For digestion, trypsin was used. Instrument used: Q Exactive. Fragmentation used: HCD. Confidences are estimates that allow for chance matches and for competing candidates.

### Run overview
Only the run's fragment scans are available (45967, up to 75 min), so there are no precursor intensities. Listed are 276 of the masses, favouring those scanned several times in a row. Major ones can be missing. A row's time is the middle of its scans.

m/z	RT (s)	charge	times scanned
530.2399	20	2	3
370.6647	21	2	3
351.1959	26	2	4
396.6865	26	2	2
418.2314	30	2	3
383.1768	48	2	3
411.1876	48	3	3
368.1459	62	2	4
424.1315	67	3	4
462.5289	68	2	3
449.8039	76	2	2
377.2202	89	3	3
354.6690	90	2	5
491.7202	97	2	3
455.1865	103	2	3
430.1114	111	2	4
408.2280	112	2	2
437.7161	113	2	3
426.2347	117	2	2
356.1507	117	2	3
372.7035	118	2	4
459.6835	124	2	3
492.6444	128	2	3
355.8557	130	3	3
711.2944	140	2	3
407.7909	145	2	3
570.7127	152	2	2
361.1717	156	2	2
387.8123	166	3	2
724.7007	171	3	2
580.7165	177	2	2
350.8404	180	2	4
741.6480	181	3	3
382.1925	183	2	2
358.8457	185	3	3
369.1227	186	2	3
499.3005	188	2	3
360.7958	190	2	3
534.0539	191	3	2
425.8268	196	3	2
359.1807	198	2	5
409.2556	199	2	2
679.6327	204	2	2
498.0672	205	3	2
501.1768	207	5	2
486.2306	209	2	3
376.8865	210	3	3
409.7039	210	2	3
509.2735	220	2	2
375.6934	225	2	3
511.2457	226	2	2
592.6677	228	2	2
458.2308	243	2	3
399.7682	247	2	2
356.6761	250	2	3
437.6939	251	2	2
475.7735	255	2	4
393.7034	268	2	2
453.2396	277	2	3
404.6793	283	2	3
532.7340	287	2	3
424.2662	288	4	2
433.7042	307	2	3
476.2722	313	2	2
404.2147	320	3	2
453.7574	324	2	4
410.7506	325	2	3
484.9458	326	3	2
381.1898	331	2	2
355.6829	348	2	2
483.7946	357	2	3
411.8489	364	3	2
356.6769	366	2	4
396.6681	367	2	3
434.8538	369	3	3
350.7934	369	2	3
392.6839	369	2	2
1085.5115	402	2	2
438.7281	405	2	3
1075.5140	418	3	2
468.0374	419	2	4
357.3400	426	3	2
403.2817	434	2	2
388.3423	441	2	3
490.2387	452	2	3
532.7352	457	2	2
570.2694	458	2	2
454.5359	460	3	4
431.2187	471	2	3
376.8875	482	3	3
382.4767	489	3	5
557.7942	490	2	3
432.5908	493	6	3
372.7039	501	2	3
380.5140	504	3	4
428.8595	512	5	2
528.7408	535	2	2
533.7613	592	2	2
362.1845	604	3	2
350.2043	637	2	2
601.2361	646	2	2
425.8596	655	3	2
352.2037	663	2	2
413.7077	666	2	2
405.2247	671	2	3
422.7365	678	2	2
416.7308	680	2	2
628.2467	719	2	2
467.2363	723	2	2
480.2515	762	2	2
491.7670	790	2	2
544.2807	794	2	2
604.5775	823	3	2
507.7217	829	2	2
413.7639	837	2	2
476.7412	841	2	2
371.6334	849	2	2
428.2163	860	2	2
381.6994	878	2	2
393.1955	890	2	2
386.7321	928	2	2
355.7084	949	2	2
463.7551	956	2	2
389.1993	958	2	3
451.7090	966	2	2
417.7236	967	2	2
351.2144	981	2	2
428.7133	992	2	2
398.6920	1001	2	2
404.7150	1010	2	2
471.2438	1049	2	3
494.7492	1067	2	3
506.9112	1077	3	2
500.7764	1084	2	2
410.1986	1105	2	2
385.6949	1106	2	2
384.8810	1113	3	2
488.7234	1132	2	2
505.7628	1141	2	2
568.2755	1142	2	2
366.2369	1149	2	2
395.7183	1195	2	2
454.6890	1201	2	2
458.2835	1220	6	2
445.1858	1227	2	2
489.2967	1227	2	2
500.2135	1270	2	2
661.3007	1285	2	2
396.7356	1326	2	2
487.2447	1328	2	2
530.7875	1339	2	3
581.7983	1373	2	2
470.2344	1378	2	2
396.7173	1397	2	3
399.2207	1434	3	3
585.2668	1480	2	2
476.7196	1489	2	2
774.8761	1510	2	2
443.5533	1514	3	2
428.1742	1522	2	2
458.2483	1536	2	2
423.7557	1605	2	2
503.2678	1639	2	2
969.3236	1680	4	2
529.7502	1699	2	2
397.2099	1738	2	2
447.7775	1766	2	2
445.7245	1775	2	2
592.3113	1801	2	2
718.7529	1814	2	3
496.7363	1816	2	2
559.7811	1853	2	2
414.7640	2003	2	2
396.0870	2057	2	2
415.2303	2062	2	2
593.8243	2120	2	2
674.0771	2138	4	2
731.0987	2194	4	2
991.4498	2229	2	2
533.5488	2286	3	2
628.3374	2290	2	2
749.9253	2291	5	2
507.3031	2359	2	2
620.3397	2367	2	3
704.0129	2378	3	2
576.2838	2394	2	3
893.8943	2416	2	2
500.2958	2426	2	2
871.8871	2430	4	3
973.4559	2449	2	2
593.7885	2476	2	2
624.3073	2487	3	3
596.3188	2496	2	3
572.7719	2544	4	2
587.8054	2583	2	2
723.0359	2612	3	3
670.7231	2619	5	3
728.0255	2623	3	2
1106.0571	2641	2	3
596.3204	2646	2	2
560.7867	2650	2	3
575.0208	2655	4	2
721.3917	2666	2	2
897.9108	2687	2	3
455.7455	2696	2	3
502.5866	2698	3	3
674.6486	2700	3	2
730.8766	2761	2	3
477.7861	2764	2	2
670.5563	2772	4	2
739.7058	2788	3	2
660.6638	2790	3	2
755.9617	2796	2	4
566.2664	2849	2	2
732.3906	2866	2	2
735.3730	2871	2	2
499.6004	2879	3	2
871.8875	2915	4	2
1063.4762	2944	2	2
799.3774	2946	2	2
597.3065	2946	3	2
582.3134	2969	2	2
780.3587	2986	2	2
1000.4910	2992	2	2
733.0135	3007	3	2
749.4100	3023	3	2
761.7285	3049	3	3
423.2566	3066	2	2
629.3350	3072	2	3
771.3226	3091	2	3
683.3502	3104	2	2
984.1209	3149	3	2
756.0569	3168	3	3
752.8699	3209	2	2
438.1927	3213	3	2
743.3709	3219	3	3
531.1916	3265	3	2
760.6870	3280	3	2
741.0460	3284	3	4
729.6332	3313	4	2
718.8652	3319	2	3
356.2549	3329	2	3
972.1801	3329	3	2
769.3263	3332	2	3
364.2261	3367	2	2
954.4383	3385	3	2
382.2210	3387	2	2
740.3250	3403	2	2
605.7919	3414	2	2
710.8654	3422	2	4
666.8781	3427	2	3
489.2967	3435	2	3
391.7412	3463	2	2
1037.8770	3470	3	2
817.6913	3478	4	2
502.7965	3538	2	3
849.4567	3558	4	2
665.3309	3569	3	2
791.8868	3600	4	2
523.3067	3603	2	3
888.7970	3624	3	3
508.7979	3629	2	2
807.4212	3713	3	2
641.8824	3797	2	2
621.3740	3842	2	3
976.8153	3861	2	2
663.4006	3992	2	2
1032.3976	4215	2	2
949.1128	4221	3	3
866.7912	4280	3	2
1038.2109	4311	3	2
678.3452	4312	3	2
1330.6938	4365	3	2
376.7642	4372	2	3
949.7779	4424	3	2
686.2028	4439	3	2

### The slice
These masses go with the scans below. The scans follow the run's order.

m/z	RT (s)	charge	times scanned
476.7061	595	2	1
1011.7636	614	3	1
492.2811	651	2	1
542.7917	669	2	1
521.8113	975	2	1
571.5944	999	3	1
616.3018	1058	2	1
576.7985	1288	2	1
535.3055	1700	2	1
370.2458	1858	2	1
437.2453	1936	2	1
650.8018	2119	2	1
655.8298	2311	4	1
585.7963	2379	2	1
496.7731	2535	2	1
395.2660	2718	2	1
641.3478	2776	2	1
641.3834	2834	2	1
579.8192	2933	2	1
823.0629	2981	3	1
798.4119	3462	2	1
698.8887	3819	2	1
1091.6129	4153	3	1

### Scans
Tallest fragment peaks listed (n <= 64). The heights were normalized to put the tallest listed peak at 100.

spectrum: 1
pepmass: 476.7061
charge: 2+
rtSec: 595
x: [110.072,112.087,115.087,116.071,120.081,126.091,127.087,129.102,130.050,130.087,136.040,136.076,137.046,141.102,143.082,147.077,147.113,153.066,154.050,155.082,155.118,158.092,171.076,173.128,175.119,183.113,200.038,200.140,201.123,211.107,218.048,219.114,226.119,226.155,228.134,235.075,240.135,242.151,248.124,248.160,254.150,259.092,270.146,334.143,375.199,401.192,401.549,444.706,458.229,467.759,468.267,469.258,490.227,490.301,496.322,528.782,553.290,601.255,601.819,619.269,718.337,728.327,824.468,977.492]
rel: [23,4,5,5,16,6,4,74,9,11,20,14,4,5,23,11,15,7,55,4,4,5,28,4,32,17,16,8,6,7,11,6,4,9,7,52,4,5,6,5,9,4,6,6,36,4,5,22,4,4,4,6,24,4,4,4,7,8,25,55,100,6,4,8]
Top candidate: SM(ox)VEDAER, near certain, 99%
Peak assignments:
112.087  immonium R-NH3
158.092  y1-NH3
171.076  b2-CH4SO
175.119  y1
235.075  b2
270.146  b3-CH4SO
334.143  b3
375.199  y3
444.706  p-CH4SO^2
490.227  y4
601.255  y5-H2O
619.269  y5
718.337  y6

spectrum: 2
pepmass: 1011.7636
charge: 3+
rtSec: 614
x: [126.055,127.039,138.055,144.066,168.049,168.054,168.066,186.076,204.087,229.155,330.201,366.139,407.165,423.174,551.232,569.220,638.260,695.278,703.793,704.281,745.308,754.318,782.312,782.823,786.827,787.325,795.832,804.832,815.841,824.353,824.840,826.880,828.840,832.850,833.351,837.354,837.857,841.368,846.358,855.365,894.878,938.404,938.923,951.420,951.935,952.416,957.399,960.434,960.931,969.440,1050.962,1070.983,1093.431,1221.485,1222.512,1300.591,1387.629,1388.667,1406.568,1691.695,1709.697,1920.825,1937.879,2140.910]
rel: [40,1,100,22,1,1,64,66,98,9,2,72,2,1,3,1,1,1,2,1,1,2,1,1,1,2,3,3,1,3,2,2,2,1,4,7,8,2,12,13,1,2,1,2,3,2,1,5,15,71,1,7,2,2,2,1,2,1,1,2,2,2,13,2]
Top candidate: no reliable match

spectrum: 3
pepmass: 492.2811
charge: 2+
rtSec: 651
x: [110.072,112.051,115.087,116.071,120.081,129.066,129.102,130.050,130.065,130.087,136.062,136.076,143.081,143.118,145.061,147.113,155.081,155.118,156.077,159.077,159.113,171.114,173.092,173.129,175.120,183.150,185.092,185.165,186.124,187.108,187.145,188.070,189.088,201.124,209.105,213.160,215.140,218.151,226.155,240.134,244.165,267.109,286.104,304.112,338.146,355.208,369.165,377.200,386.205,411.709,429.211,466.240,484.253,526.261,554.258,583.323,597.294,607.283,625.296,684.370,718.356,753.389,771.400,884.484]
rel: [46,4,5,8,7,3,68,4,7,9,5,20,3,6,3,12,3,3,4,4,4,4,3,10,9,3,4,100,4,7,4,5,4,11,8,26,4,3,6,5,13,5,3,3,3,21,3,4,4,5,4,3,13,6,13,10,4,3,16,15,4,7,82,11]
Top candidate: VLSTVEHAK, near certain, 99%
Peak assignments:
110.072  immonium H
129.102  y1-H2O
130.087  y1-NH3
147.113  y1
185.165  a2
189.088  int(ST)
201.124  y2-NH3
209.105  int(HA)
213.160  b2
218.151  y2
267.109  int(EH)
338.146  int(EHA)
355.208  y3
377.200  y7-H2O^2
386.205  y7^2
466.240  y4-H2O
484.253  y4
583.323  y5
684.370  y6
753.389  y7-H2O
771.400  y7
884.484  y8

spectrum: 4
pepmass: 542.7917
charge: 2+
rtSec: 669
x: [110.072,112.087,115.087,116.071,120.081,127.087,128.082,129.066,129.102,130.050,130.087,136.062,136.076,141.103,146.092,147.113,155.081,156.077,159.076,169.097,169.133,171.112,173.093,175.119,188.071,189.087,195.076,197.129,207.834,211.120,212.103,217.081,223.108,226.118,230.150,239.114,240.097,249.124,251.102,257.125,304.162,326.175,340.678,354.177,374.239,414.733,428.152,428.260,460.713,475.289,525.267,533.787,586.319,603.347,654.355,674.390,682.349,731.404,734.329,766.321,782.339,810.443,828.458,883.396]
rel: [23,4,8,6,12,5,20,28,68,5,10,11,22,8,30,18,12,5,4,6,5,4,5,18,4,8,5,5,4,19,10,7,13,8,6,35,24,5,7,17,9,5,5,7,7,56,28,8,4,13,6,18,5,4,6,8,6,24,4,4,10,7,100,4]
Top candidate: QQPGAQTGGLK, near certain, 99%
Peak assignments:
127.087  int(PG-CO)
129.066  int(GA)
129.102  y1-H2O
130.087  y1-NH3
147.113  y1
155.081  int(PG)
159.076  int(TG)
171.112  int(GL)
226.118  int(QP)
239.114  b2-H2O
240.097  b2-NH3
257.125  b2
354.177  b3
374.239  y4
414.733  y9^2
475.289  y5
533.787  p-H2O^2
586.319  y6-NH3
603.347  y6
674.390  y7
731.404  y8
810.443  y9-H2O
828.458  y9

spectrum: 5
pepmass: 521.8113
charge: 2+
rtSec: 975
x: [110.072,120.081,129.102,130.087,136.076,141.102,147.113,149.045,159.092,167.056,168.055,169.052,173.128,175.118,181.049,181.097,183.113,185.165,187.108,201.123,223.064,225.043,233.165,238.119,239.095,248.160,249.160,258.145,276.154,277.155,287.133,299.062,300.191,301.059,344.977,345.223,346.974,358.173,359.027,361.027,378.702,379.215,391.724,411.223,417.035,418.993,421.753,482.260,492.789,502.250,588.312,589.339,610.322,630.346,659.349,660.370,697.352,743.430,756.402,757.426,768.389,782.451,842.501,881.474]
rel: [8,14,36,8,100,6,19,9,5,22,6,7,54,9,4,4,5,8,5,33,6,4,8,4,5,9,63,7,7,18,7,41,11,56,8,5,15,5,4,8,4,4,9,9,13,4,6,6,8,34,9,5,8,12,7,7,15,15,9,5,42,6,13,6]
Top candidate: SLVLKPEEK, near certain, 99%
Peak assignments:
129.102  y1-H2O
130.087  y1-NH3
147.113  y1
173.128  a2
183.113  b2-H2O
201.123  b2
258.145  y2-H2O
276.154  y2
300.191  b3
421.753  y7^2
502.250  y4
630.346  y5
743.430  y6
842.501  y7

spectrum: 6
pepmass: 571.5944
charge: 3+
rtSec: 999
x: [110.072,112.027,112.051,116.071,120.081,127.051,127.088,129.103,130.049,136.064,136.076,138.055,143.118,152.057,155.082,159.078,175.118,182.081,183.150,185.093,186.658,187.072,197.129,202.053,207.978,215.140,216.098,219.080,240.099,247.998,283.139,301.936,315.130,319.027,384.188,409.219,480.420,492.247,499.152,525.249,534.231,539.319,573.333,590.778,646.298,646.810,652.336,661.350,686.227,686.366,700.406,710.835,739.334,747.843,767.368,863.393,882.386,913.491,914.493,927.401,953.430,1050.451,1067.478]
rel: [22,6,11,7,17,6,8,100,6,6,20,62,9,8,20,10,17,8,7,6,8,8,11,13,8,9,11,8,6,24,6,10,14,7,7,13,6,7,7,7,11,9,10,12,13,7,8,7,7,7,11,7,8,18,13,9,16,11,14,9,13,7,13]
Top candidate: AM(ox)GEQLNADDKDSFR, near certain, 99%
Peak assignments:
120.081  immonium F
155.082  b2-CH4SO
175.118  y1
219.080  b2
315.130  int(GEQ)
384.188  y6^2
409.219  y3
534.231  y9^2
590.778  y10^2
646.298  b6
652.336  y5
739.334  y13-NH3^2
747.843  y13^2
767.368  y6
882.386  y7
953.430  y8
1050.451  y9-NH3
1067.478  y9

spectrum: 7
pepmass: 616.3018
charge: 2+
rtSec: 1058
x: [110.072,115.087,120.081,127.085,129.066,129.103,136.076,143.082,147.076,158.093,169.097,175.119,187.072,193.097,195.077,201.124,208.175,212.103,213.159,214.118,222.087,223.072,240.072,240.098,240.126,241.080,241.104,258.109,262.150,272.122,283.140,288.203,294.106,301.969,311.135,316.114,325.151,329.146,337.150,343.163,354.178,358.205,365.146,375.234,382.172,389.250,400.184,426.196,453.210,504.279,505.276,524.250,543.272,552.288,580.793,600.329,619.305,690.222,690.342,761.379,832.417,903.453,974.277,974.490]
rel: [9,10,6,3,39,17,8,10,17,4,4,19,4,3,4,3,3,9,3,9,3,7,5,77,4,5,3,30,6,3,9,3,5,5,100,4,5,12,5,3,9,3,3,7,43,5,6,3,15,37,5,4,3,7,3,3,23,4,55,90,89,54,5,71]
Top candidate: EQAAAAADELSR, near certain, 99%
Peak assignments:
115.087  int(AA-CO)
143.082  int(AA)
158.093  y1-NH3
175.119  y1
187.072  int(AD)
201.124  int(LS)
214.118  int(AAA)
240.098  b2-H2O
241.080  b2-NH3
258.109  b2
262.150  y2
311.135  b3-H2O
316.114  int(ADE)
329.146  b3
358.205  y3-NH3
375.234  y3
382.172  b4-H2O
400.184  b4
453.210  b5-H2O
504.279  y4
524.250  b6-H2O
619.305  y5
690.342  y6
761.379  y7
832.417  y8
903.453  y9
974.490  y10

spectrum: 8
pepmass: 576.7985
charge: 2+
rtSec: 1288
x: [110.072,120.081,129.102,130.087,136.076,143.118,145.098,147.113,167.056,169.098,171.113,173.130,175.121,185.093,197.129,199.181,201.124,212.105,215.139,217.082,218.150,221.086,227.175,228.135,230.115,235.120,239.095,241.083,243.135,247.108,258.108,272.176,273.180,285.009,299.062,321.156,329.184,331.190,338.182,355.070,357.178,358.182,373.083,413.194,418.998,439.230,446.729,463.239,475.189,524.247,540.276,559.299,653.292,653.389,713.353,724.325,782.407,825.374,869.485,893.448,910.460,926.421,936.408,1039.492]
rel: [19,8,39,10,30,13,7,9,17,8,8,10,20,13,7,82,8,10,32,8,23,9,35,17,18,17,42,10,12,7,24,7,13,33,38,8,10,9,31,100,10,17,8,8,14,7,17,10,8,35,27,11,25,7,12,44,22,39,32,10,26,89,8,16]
Top candidate: LLTTAEGEYR, near certain, 99%
Peak assignments:
136.076  immonium Y
175.121  y1
199.181  a2
227.175  b2
258.108  int(AEG)
321.156  y2-NH3
338.182  y2
413.194  y7^2
524.247  y4
653.292  y5
724.325  y6
825.374  y7
926.421  y8

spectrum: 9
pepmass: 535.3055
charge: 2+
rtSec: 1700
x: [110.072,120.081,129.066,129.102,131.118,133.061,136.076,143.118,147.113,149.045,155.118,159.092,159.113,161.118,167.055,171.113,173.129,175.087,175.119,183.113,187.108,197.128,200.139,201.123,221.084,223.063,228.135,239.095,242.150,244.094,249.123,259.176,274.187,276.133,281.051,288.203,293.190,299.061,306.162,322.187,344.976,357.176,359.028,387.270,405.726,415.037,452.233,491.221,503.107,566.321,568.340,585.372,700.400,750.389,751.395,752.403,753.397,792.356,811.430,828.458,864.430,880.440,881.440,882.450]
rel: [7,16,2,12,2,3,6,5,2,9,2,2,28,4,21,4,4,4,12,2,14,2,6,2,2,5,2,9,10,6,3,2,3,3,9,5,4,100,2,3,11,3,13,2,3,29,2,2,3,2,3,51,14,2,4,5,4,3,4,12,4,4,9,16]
Top candidate: AGLQDPTLVR, near certain, 99%
Peak assignments:
129.066  b2
175.119  y1
242.150  b3
274.187  y2
293.190  y5^2
357.176  int(LQD)
387.270  y3
405.726  y7-H2O^2
568.340  y5-NH3
585.372  y5
700.400  y6
811.430  y7-NH3
828.458  y7

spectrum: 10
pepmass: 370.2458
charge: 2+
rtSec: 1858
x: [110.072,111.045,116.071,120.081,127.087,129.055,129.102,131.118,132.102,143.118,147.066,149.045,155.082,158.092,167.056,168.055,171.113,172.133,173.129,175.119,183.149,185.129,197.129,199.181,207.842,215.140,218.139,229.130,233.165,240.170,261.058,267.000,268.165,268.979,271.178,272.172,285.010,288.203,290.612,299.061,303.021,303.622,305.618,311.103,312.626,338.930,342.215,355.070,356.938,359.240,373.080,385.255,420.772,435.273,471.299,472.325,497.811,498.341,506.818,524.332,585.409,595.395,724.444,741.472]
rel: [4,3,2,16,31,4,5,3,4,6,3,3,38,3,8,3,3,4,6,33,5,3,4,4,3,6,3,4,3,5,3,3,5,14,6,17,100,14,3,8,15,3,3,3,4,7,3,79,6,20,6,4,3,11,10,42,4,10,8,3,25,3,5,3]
Top candidate: GPIIALR, likely, 80%
Peak assignments:
127.087  a2
155.082  b2
158.092  y1-NH3
175.119  y1
240.170  a3
268.165  b3
271.178  y2-NH3
288.203  y2
342.215  y3-NH3
359.240  y3
472.325  y4
585.409  y5

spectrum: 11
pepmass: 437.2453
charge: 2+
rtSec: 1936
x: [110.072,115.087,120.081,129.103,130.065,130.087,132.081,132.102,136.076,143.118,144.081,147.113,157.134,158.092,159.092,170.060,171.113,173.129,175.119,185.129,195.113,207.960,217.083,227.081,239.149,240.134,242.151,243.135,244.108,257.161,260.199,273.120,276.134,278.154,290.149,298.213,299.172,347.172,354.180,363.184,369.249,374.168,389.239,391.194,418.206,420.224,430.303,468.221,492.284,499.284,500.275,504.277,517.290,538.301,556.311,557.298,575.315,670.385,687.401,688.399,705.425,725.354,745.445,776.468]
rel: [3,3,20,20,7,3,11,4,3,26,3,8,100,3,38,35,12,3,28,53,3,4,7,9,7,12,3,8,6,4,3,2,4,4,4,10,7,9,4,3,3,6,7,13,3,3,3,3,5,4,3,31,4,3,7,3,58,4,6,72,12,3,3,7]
Top candidate: GQLAITDR, near certain, 98%
Peak assignments:
158.092  a2
175.119  y1
273.120  y2-NH3
290.149  y2
298.213  int(LAI)
299.172  b3
374.168  y3-NH3
391.194  y3
504.277  y4
575.315  y5
670.385  y6-H2O
688.399  y6

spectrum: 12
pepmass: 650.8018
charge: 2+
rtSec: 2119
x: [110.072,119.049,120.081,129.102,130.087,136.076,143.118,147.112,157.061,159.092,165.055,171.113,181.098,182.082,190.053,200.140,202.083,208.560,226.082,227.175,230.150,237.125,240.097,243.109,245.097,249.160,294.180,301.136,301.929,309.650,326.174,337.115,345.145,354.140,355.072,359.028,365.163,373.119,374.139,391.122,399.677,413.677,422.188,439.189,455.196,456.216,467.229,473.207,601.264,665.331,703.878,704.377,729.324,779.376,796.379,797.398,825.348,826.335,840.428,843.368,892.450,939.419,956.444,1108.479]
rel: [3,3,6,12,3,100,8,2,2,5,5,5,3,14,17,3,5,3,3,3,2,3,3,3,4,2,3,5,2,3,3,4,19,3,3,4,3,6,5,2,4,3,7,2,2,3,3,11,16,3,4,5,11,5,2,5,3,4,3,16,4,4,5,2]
Top candidate: M(ox)PEVQQNIYY, near certain, 99%
Peak assignments:
136.076  immonium Y
181.098  b2-CH4SO
182.082  y1
243.109  int(QN)
245.097  b2
326.174  int(PEV)
345.145  y2
374.139  b3
455.196  b4-H2O
473.207  b4
601.264  b5
665.331  b6-CH4SO
729.324  b6
826.335  b7-NH3
843.368  b7
892.450  b8-CH4SO
939.419  b8-NH3
956.444  b8

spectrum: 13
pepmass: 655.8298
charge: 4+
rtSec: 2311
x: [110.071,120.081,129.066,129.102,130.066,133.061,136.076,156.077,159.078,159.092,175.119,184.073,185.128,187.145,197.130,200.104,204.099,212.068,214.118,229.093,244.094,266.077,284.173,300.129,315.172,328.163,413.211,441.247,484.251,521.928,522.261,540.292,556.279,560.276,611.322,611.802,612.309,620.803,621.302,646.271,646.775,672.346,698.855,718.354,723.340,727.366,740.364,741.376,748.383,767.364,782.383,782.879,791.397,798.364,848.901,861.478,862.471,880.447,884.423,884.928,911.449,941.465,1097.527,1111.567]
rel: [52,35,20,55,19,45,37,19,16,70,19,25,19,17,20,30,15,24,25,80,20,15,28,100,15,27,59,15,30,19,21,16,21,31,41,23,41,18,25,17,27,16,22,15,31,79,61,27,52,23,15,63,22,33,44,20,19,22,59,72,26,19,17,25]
Top candidate: NNAIAQQIADQGGVESYLHAQQHK, near certain, 99%
Peak assignments:
110.071  immonium H
129.102  y1-H2O
136.076  immonium Y
185.128  int(AI)
200.104  int(AQ)
212.068  b2-NH3
214.118  int(GGV)
229.093  b2
244.094  int(DQ)
284.173  y2
300.129  b3
328.163  int(AQQ)
413.211  b4
441.247  int(IAQQ)
484.251  b5
540.292  y4
556.279  y9^2
611.322  y5
611.802  y10-H2O^2
612.309  b6
620.803  y10^2
621.302  y10^2 isotope
698.855  y12^2
718.354  y13-H2O^2
723.340  b7-NH3
727.366  y13^2
740.364  b7
748.383  y6
782.383  y14-H2O^2
782.879  y14-NH3^2
791.397  y14^2
848.901  y15^2
861.478  y7
884.423  y16^2
884.928  y16^2 isotope
1111.567  y9

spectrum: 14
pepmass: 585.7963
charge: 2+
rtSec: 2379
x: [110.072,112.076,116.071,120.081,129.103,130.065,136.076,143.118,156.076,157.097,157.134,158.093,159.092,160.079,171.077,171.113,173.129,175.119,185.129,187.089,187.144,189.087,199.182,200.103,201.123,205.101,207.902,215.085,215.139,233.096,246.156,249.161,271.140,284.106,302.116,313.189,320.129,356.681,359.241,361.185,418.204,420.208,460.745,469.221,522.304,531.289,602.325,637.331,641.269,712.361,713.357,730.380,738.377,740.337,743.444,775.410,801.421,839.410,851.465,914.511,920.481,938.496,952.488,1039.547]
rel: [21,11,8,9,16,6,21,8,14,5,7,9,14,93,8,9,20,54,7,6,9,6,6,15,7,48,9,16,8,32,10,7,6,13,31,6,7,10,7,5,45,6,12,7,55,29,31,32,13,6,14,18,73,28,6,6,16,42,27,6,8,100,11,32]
Top candidate: MTSLTDYIAR, near certain, 99%
Peak assignments:
136.076  immonium Y
157.134  int(IA-CO)
158.093  y1-NH3
171.077  int(TS-H2O)
173.129  int(SL-CO)
175.119  y1
185.129  int(IA)
187.144  int(LT-CO)
189.087  int(TS)
201.123  int(SL)
205.101  a2
215.085  b2-H2O
215.139  int(LT)
233.096  b2
246.156  y2
302.116  b3-H2O
320.129  b3
359.241  y3
460.745  y8-H2O^2
522.304  y4
637.331  y5
738.377  y6
851.465  y7
920.481  y8-H2O
938.496  y8
1039.547  y9

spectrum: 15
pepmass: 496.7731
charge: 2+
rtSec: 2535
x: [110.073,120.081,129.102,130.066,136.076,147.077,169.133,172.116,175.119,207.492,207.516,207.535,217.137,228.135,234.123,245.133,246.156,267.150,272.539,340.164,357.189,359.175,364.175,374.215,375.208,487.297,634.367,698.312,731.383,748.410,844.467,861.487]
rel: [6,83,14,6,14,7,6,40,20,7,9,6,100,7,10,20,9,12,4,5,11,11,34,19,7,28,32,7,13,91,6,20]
Top candidate: MLNFLQAR, near certain, 99%
Peak assignments:
120.081  immonium F
175.119  y1
217.137  a2
228.135  int(LN)
245.133  b2
246.156  y2
357.189  y3-NH3
359.175  b3
374.215  y3
487.297  y4
634.367  y5
731.383  y6-NH3
748.410  y6
844.467  y7-NH3
861.487  y7

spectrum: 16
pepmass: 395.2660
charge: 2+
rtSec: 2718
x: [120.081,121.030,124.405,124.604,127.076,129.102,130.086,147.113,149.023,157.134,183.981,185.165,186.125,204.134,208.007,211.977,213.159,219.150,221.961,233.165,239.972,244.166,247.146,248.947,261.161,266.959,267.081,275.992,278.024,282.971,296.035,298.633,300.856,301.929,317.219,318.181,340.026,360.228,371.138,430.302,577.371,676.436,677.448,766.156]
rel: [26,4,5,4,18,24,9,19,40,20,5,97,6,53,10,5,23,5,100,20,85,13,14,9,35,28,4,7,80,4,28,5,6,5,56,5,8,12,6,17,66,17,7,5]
Top candidate: IVFLLGK, near certain, 98%
Peak assignments:
120.081  immonium F
129.102  y1-H2O
130.086  y1-NH3
147.113  y1
185.165  a2
186.125  y2-H2O
204.134  y2
213.159  b2
317.219  y3
360.228  b3
430.302  y4
577.371  y5
676.436  y6

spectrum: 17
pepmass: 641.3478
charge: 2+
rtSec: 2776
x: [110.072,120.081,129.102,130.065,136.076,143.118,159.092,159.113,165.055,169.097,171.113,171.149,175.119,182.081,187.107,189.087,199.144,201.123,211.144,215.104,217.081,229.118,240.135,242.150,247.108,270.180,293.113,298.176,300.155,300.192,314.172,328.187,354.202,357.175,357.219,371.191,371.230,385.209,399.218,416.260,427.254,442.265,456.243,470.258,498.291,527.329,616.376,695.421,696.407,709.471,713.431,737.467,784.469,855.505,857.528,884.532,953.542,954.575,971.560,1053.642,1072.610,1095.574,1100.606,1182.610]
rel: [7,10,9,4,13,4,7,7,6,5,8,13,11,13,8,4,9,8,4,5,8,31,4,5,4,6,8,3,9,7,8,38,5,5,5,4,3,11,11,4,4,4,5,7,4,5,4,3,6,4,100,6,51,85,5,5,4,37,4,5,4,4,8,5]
Top candidate: VSALRPIFSEY, near certain, 98%
Peak assignments:
120.081  immonium F
136.076  immonium Y
159.113  a2
169.097  b2-H2O
182.081  y1
187.107  b2
240.135  b3-H2O
293.113  y2-H2O
371.230  b4
527.329  b5
709.471  a7
737.467  b7
884.532  b8
953.542  b9-H2O
971.560  b9
1072.610  a10
1095.574  y9
1100.606  b10
1182.610  y10

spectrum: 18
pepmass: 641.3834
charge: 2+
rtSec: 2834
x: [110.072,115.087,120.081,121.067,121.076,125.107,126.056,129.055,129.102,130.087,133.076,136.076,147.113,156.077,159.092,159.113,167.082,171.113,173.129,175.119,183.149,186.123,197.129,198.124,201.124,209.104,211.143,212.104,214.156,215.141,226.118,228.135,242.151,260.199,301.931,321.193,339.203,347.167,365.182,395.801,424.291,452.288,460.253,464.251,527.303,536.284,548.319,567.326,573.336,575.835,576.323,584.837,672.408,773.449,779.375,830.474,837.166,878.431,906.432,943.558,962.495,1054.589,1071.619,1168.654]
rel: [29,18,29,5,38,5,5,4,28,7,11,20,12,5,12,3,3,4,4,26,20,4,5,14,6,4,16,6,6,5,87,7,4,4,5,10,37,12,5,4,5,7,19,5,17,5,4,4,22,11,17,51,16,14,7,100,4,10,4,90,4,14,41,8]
Top candidate: IPQLGTVIIGDR, near certain, 99%
Peak assignments:
171.113  int(LG)
173.129  int(TV-CO)
175.119  y1
183.149  a2
198.124  int(PQ-CO)
201.124  int(TV)
211.143  b2
214.156  int(QL-CO)
226.118  int(PQ)
242.151  int(QL)
321.193  b3-H2O
339.203  b3
347.167  y3
424.291  a4
452.288  b4
460.253  y4
527.303  y10-H2O^2
573.336  y5
575.835  y11-H2O^2
576.323  y11-NH3^2
584.837  y11^2
672.408  y6
773.449  y7
830.474  y8
943.558  y9
1054.589  y10-NH3
1071.619  y10
1168.654  y11

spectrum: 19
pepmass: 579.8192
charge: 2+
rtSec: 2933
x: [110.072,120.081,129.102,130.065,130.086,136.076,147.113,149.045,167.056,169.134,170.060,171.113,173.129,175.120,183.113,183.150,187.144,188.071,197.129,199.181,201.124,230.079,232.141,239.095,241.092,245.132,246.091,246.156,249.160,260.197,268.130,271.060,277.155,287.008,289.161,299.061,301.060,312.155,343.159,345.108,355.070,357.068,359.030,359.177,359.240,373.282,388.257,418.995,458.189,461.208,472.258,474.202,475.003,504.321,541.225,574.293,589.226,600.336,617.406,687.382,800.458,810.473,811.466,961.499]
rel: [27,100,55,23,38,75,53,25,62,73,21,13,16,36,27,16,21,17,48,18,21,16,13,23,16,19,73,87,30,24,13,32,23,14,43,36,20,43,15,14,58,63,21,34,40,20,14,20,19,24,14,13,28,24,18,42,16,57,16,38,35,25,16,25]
Top candidate: MNILIIGN(deam)GGR, near certain, 98%
Peak assignments:
175.120  y1
232.141  y2
246.091  b2
289.161  y3
359.177  b3
461.208  y5
472.258  b4
574.293  y6
687.382  y7
800.458  y8

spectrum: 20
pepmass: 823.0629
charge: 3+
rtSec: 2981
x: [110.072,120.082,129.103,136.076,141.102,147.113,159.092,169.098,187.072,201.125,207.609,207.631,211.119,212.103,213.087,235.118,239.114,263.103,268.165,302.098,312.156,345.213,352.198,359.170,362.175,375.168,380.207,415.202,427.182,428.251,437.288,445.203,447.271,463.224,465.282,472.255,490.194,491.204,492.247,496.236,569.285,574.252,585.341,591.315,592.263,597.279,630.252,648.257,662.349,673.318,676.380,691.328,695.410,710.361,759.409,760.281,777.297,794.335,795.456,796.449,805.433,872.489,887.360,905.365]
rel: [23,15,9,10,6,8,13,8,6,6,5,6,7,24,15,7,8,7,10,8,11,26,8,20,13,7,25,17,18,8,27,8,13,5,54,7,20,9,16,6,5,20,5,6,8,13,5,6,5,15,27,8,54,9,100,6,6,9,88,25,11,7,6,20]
Top candidate: ETVDFVPNYDGTEQIPAVM(ox)PTK, very likely, 90%
Peak assignments:
120.082  immonium F
129.103  y1-H2O
136.076  immonium Y
147.113  y1
213.087  b2-H2O
268.165  int(PAV)
312.156  b3-H2O
345.213  y3
375.168  int(PNY)
380.207  y7^2
415.202  int(PAVM(ox))
427.182  b4-H2O
428.251  y4-CH4SO
490.194  int(PNYD)
492.247  y4
574.252  b5-H2O
591.315  y5
592.263  b5
648.257  int(PNYDGT)
662.349  y6
673.318  b6-H2O
691.328  b6
695.410  y7-CH4SO
759.409  y7
872.489  y8

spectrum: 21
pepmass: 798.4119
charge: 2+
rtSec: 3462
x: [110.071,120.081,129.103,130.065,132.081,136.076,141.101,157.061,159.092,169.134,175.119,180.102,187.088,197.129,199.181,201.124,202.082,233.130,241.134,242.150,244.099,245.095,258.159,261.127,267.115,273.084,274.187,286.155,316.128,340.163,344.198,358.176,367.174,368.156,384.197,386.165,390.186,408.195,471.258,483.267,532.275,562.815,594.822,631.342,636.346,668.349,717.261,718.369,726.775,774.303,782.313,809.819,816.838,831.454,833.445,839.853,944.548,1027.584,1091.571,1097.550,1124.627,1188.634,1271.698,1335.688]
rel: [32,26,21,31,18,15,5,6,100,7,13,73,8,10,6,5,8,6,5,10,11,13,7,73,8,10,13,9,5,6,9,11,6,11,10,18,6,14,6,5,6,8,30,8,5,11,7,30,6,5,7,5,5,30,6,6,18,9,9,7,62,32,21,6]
Top candidate: IM(ox)FPM(ox)IISVEEVR, near certain, 99%
Peak assignments:
120.081  immonium F
175.119  y1
197.129  b2-CH4SO
233.130  a2
261.127  b2
274.187  y2
344.198  b3-CH4SO
358.176  int(PM(ox)I)
390.186  b3-H2O
408.195  b3
532.275  y4
562.815  y10-CH4SO^2
594.822  y10^2
631.342  y5
668.349  y11^2
718.369  y6
831.454  y7
944.548  y8
1027.584  y9-CH4SO
1091.571  y9
1124.627  y10-CH4SO
1188.634  y10
1271.698  y11-CH4SO
1335.688  y11

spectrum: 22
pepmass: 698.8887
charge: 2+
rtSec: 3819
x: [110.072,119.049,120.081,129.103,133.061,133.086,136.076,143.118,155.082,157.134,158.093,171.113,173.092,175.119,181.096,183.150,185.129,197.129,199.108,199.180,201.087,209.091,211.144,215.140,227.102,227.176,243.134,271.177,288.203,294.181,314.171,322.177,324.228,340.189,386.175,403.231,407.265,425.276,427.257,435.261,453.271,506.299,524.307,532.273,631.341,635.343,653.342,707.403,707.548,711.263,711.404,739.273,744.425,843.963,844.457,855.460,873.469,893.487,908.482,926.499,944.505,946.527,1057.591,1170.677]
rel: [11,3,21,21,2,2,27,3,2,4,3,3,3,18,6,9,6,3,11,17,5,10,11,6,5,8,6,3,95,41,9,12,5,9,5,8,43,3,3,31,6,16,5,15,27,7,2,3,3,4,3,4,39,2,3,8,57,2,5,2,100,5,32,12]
Top candidate: EPLLAELVEDIR, near certain, 99%
Peak assignments:
157.134  int(LA-CO)
158.093  y1-NH3
173.092  int(AE-CO)
175.119  y1
183.150  int(PL-CO)
185.129  int(LA)
199.108  a2
199.180  int(LL-CO)
201.087  int(AE)
209.091  b2-H2O
211.144  int(PL)
215.140  int(EL-CO)
227.102  b2
227.176  int(LL)
243.134  int(EL)
271.177  y2-NH3
288.203  y2
314.171  int(LAE)
322.177  b3-H2O
324.228  int(PLL)
340.189  b3
403.231  y3
425.276  a4
427.257  int(LLAE)
435.261  b4-H2O
453.271  b4
506.299  b5-H2O
524.307  b5
532.273  y4
631.341  y5
635.343  b6-H2O
744.425  y6
855.460  y7-H2O
873.469  y7
926.499  y8-H2O
944.505  y8
1057.591  y9
1170.677  y10

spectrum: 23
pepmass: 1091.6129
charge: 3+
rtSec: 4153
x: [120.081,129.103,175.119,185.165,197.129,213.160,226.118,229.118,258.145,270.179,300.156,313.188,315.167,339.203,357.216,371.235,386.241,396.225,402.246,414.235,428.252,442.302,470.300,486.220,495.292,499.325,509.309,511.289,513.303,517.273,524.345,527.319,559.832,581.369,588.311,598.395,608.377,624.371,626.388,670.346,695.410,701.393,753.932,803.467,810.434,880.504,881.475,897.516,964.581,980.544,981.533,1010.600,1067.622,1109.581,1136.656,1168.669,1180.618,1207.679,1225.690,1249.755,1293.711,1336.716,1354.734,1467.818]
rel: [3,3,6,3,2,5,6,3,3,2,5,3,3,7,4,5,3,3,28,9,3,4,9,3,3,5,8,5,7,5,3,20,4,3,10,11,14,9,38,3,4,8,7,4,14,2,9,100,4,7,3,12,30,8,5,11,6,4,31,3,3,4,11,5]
Top candidate: IVTGVGVPQITAIADAVEALEGTGIPVIADGGIR, near certain, 99%
Peak assignments:
175.119  y1
185.165  a2
197.129  int(VP)
213.160  b2
226.118  int(PQ)
229.118  int(VE)
258.145  int(VTG)
300.156  int(IAD)
313.188  int(GVGV)
315.167  int(TGVG)
339.203  int(PQI)
357.216  int(VTGV)
402.246  y4
414.235  int(QITA)
442.302  a5
470.300  b5
499.325  a6
509.309  b6-H2O
511.289  int(PQITA)
517.273  y5
527.319  b6
588.311  y6
598.395  a7
608.377  b7-H2O
624.371  int(PQITAI)
626.388  b7
701.393  y7
897.516  y9
964.581  b10
1010.600  y10
1067.622  y11
1168.669  y12
1207.679  y13-H2O
1225.690  y13
1249.755  b13
1336.716  y14-H2O
1354.734  y14
1467.818  y15

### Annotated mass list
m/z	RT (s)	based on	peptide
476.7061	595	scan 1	SM(ox)VEDAER
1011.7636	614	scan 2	not assigned
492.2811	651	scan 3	VLSTVEHAK
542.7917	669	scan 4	QQPGAQTGGLK
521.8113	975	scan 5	SLVLKPEEK
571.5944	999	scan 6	AM(ox)GEQLNADDKDSFR
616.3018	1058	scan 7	EQAAAAADELSR
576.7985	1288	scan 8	LLTTAEGEYR
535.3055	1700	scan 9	AGLQDPTLVR
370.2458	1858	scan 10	GPIIALR (uncertain)
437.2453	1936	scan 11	GQLAITDR
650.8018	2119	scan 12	M(ox)PEVQQNIYY
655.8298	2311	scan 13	NNAIAQQIADQGGVESYLHAQQHK
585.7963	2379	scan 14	MTSLTDYIAR
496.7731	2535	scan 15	MLNFLQAR
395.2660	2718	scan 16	IVFLLGK
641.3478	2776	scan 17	VSALRPIFSEY
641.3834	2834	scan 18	IPQLGTVIIGDR
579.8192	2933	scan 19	MNILIIGN(deam)GGR
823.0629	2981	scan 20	ETVDFVPNYDGTEQIPAVM(ox)PTK
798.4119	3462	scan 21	IM(ox)FPM(ox)IISVEEVR
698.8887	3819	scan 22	EPLLAELVEDIR
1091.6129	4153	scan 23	IVTGVGVPQITAIADAVEALEGTGIPVIADGGIR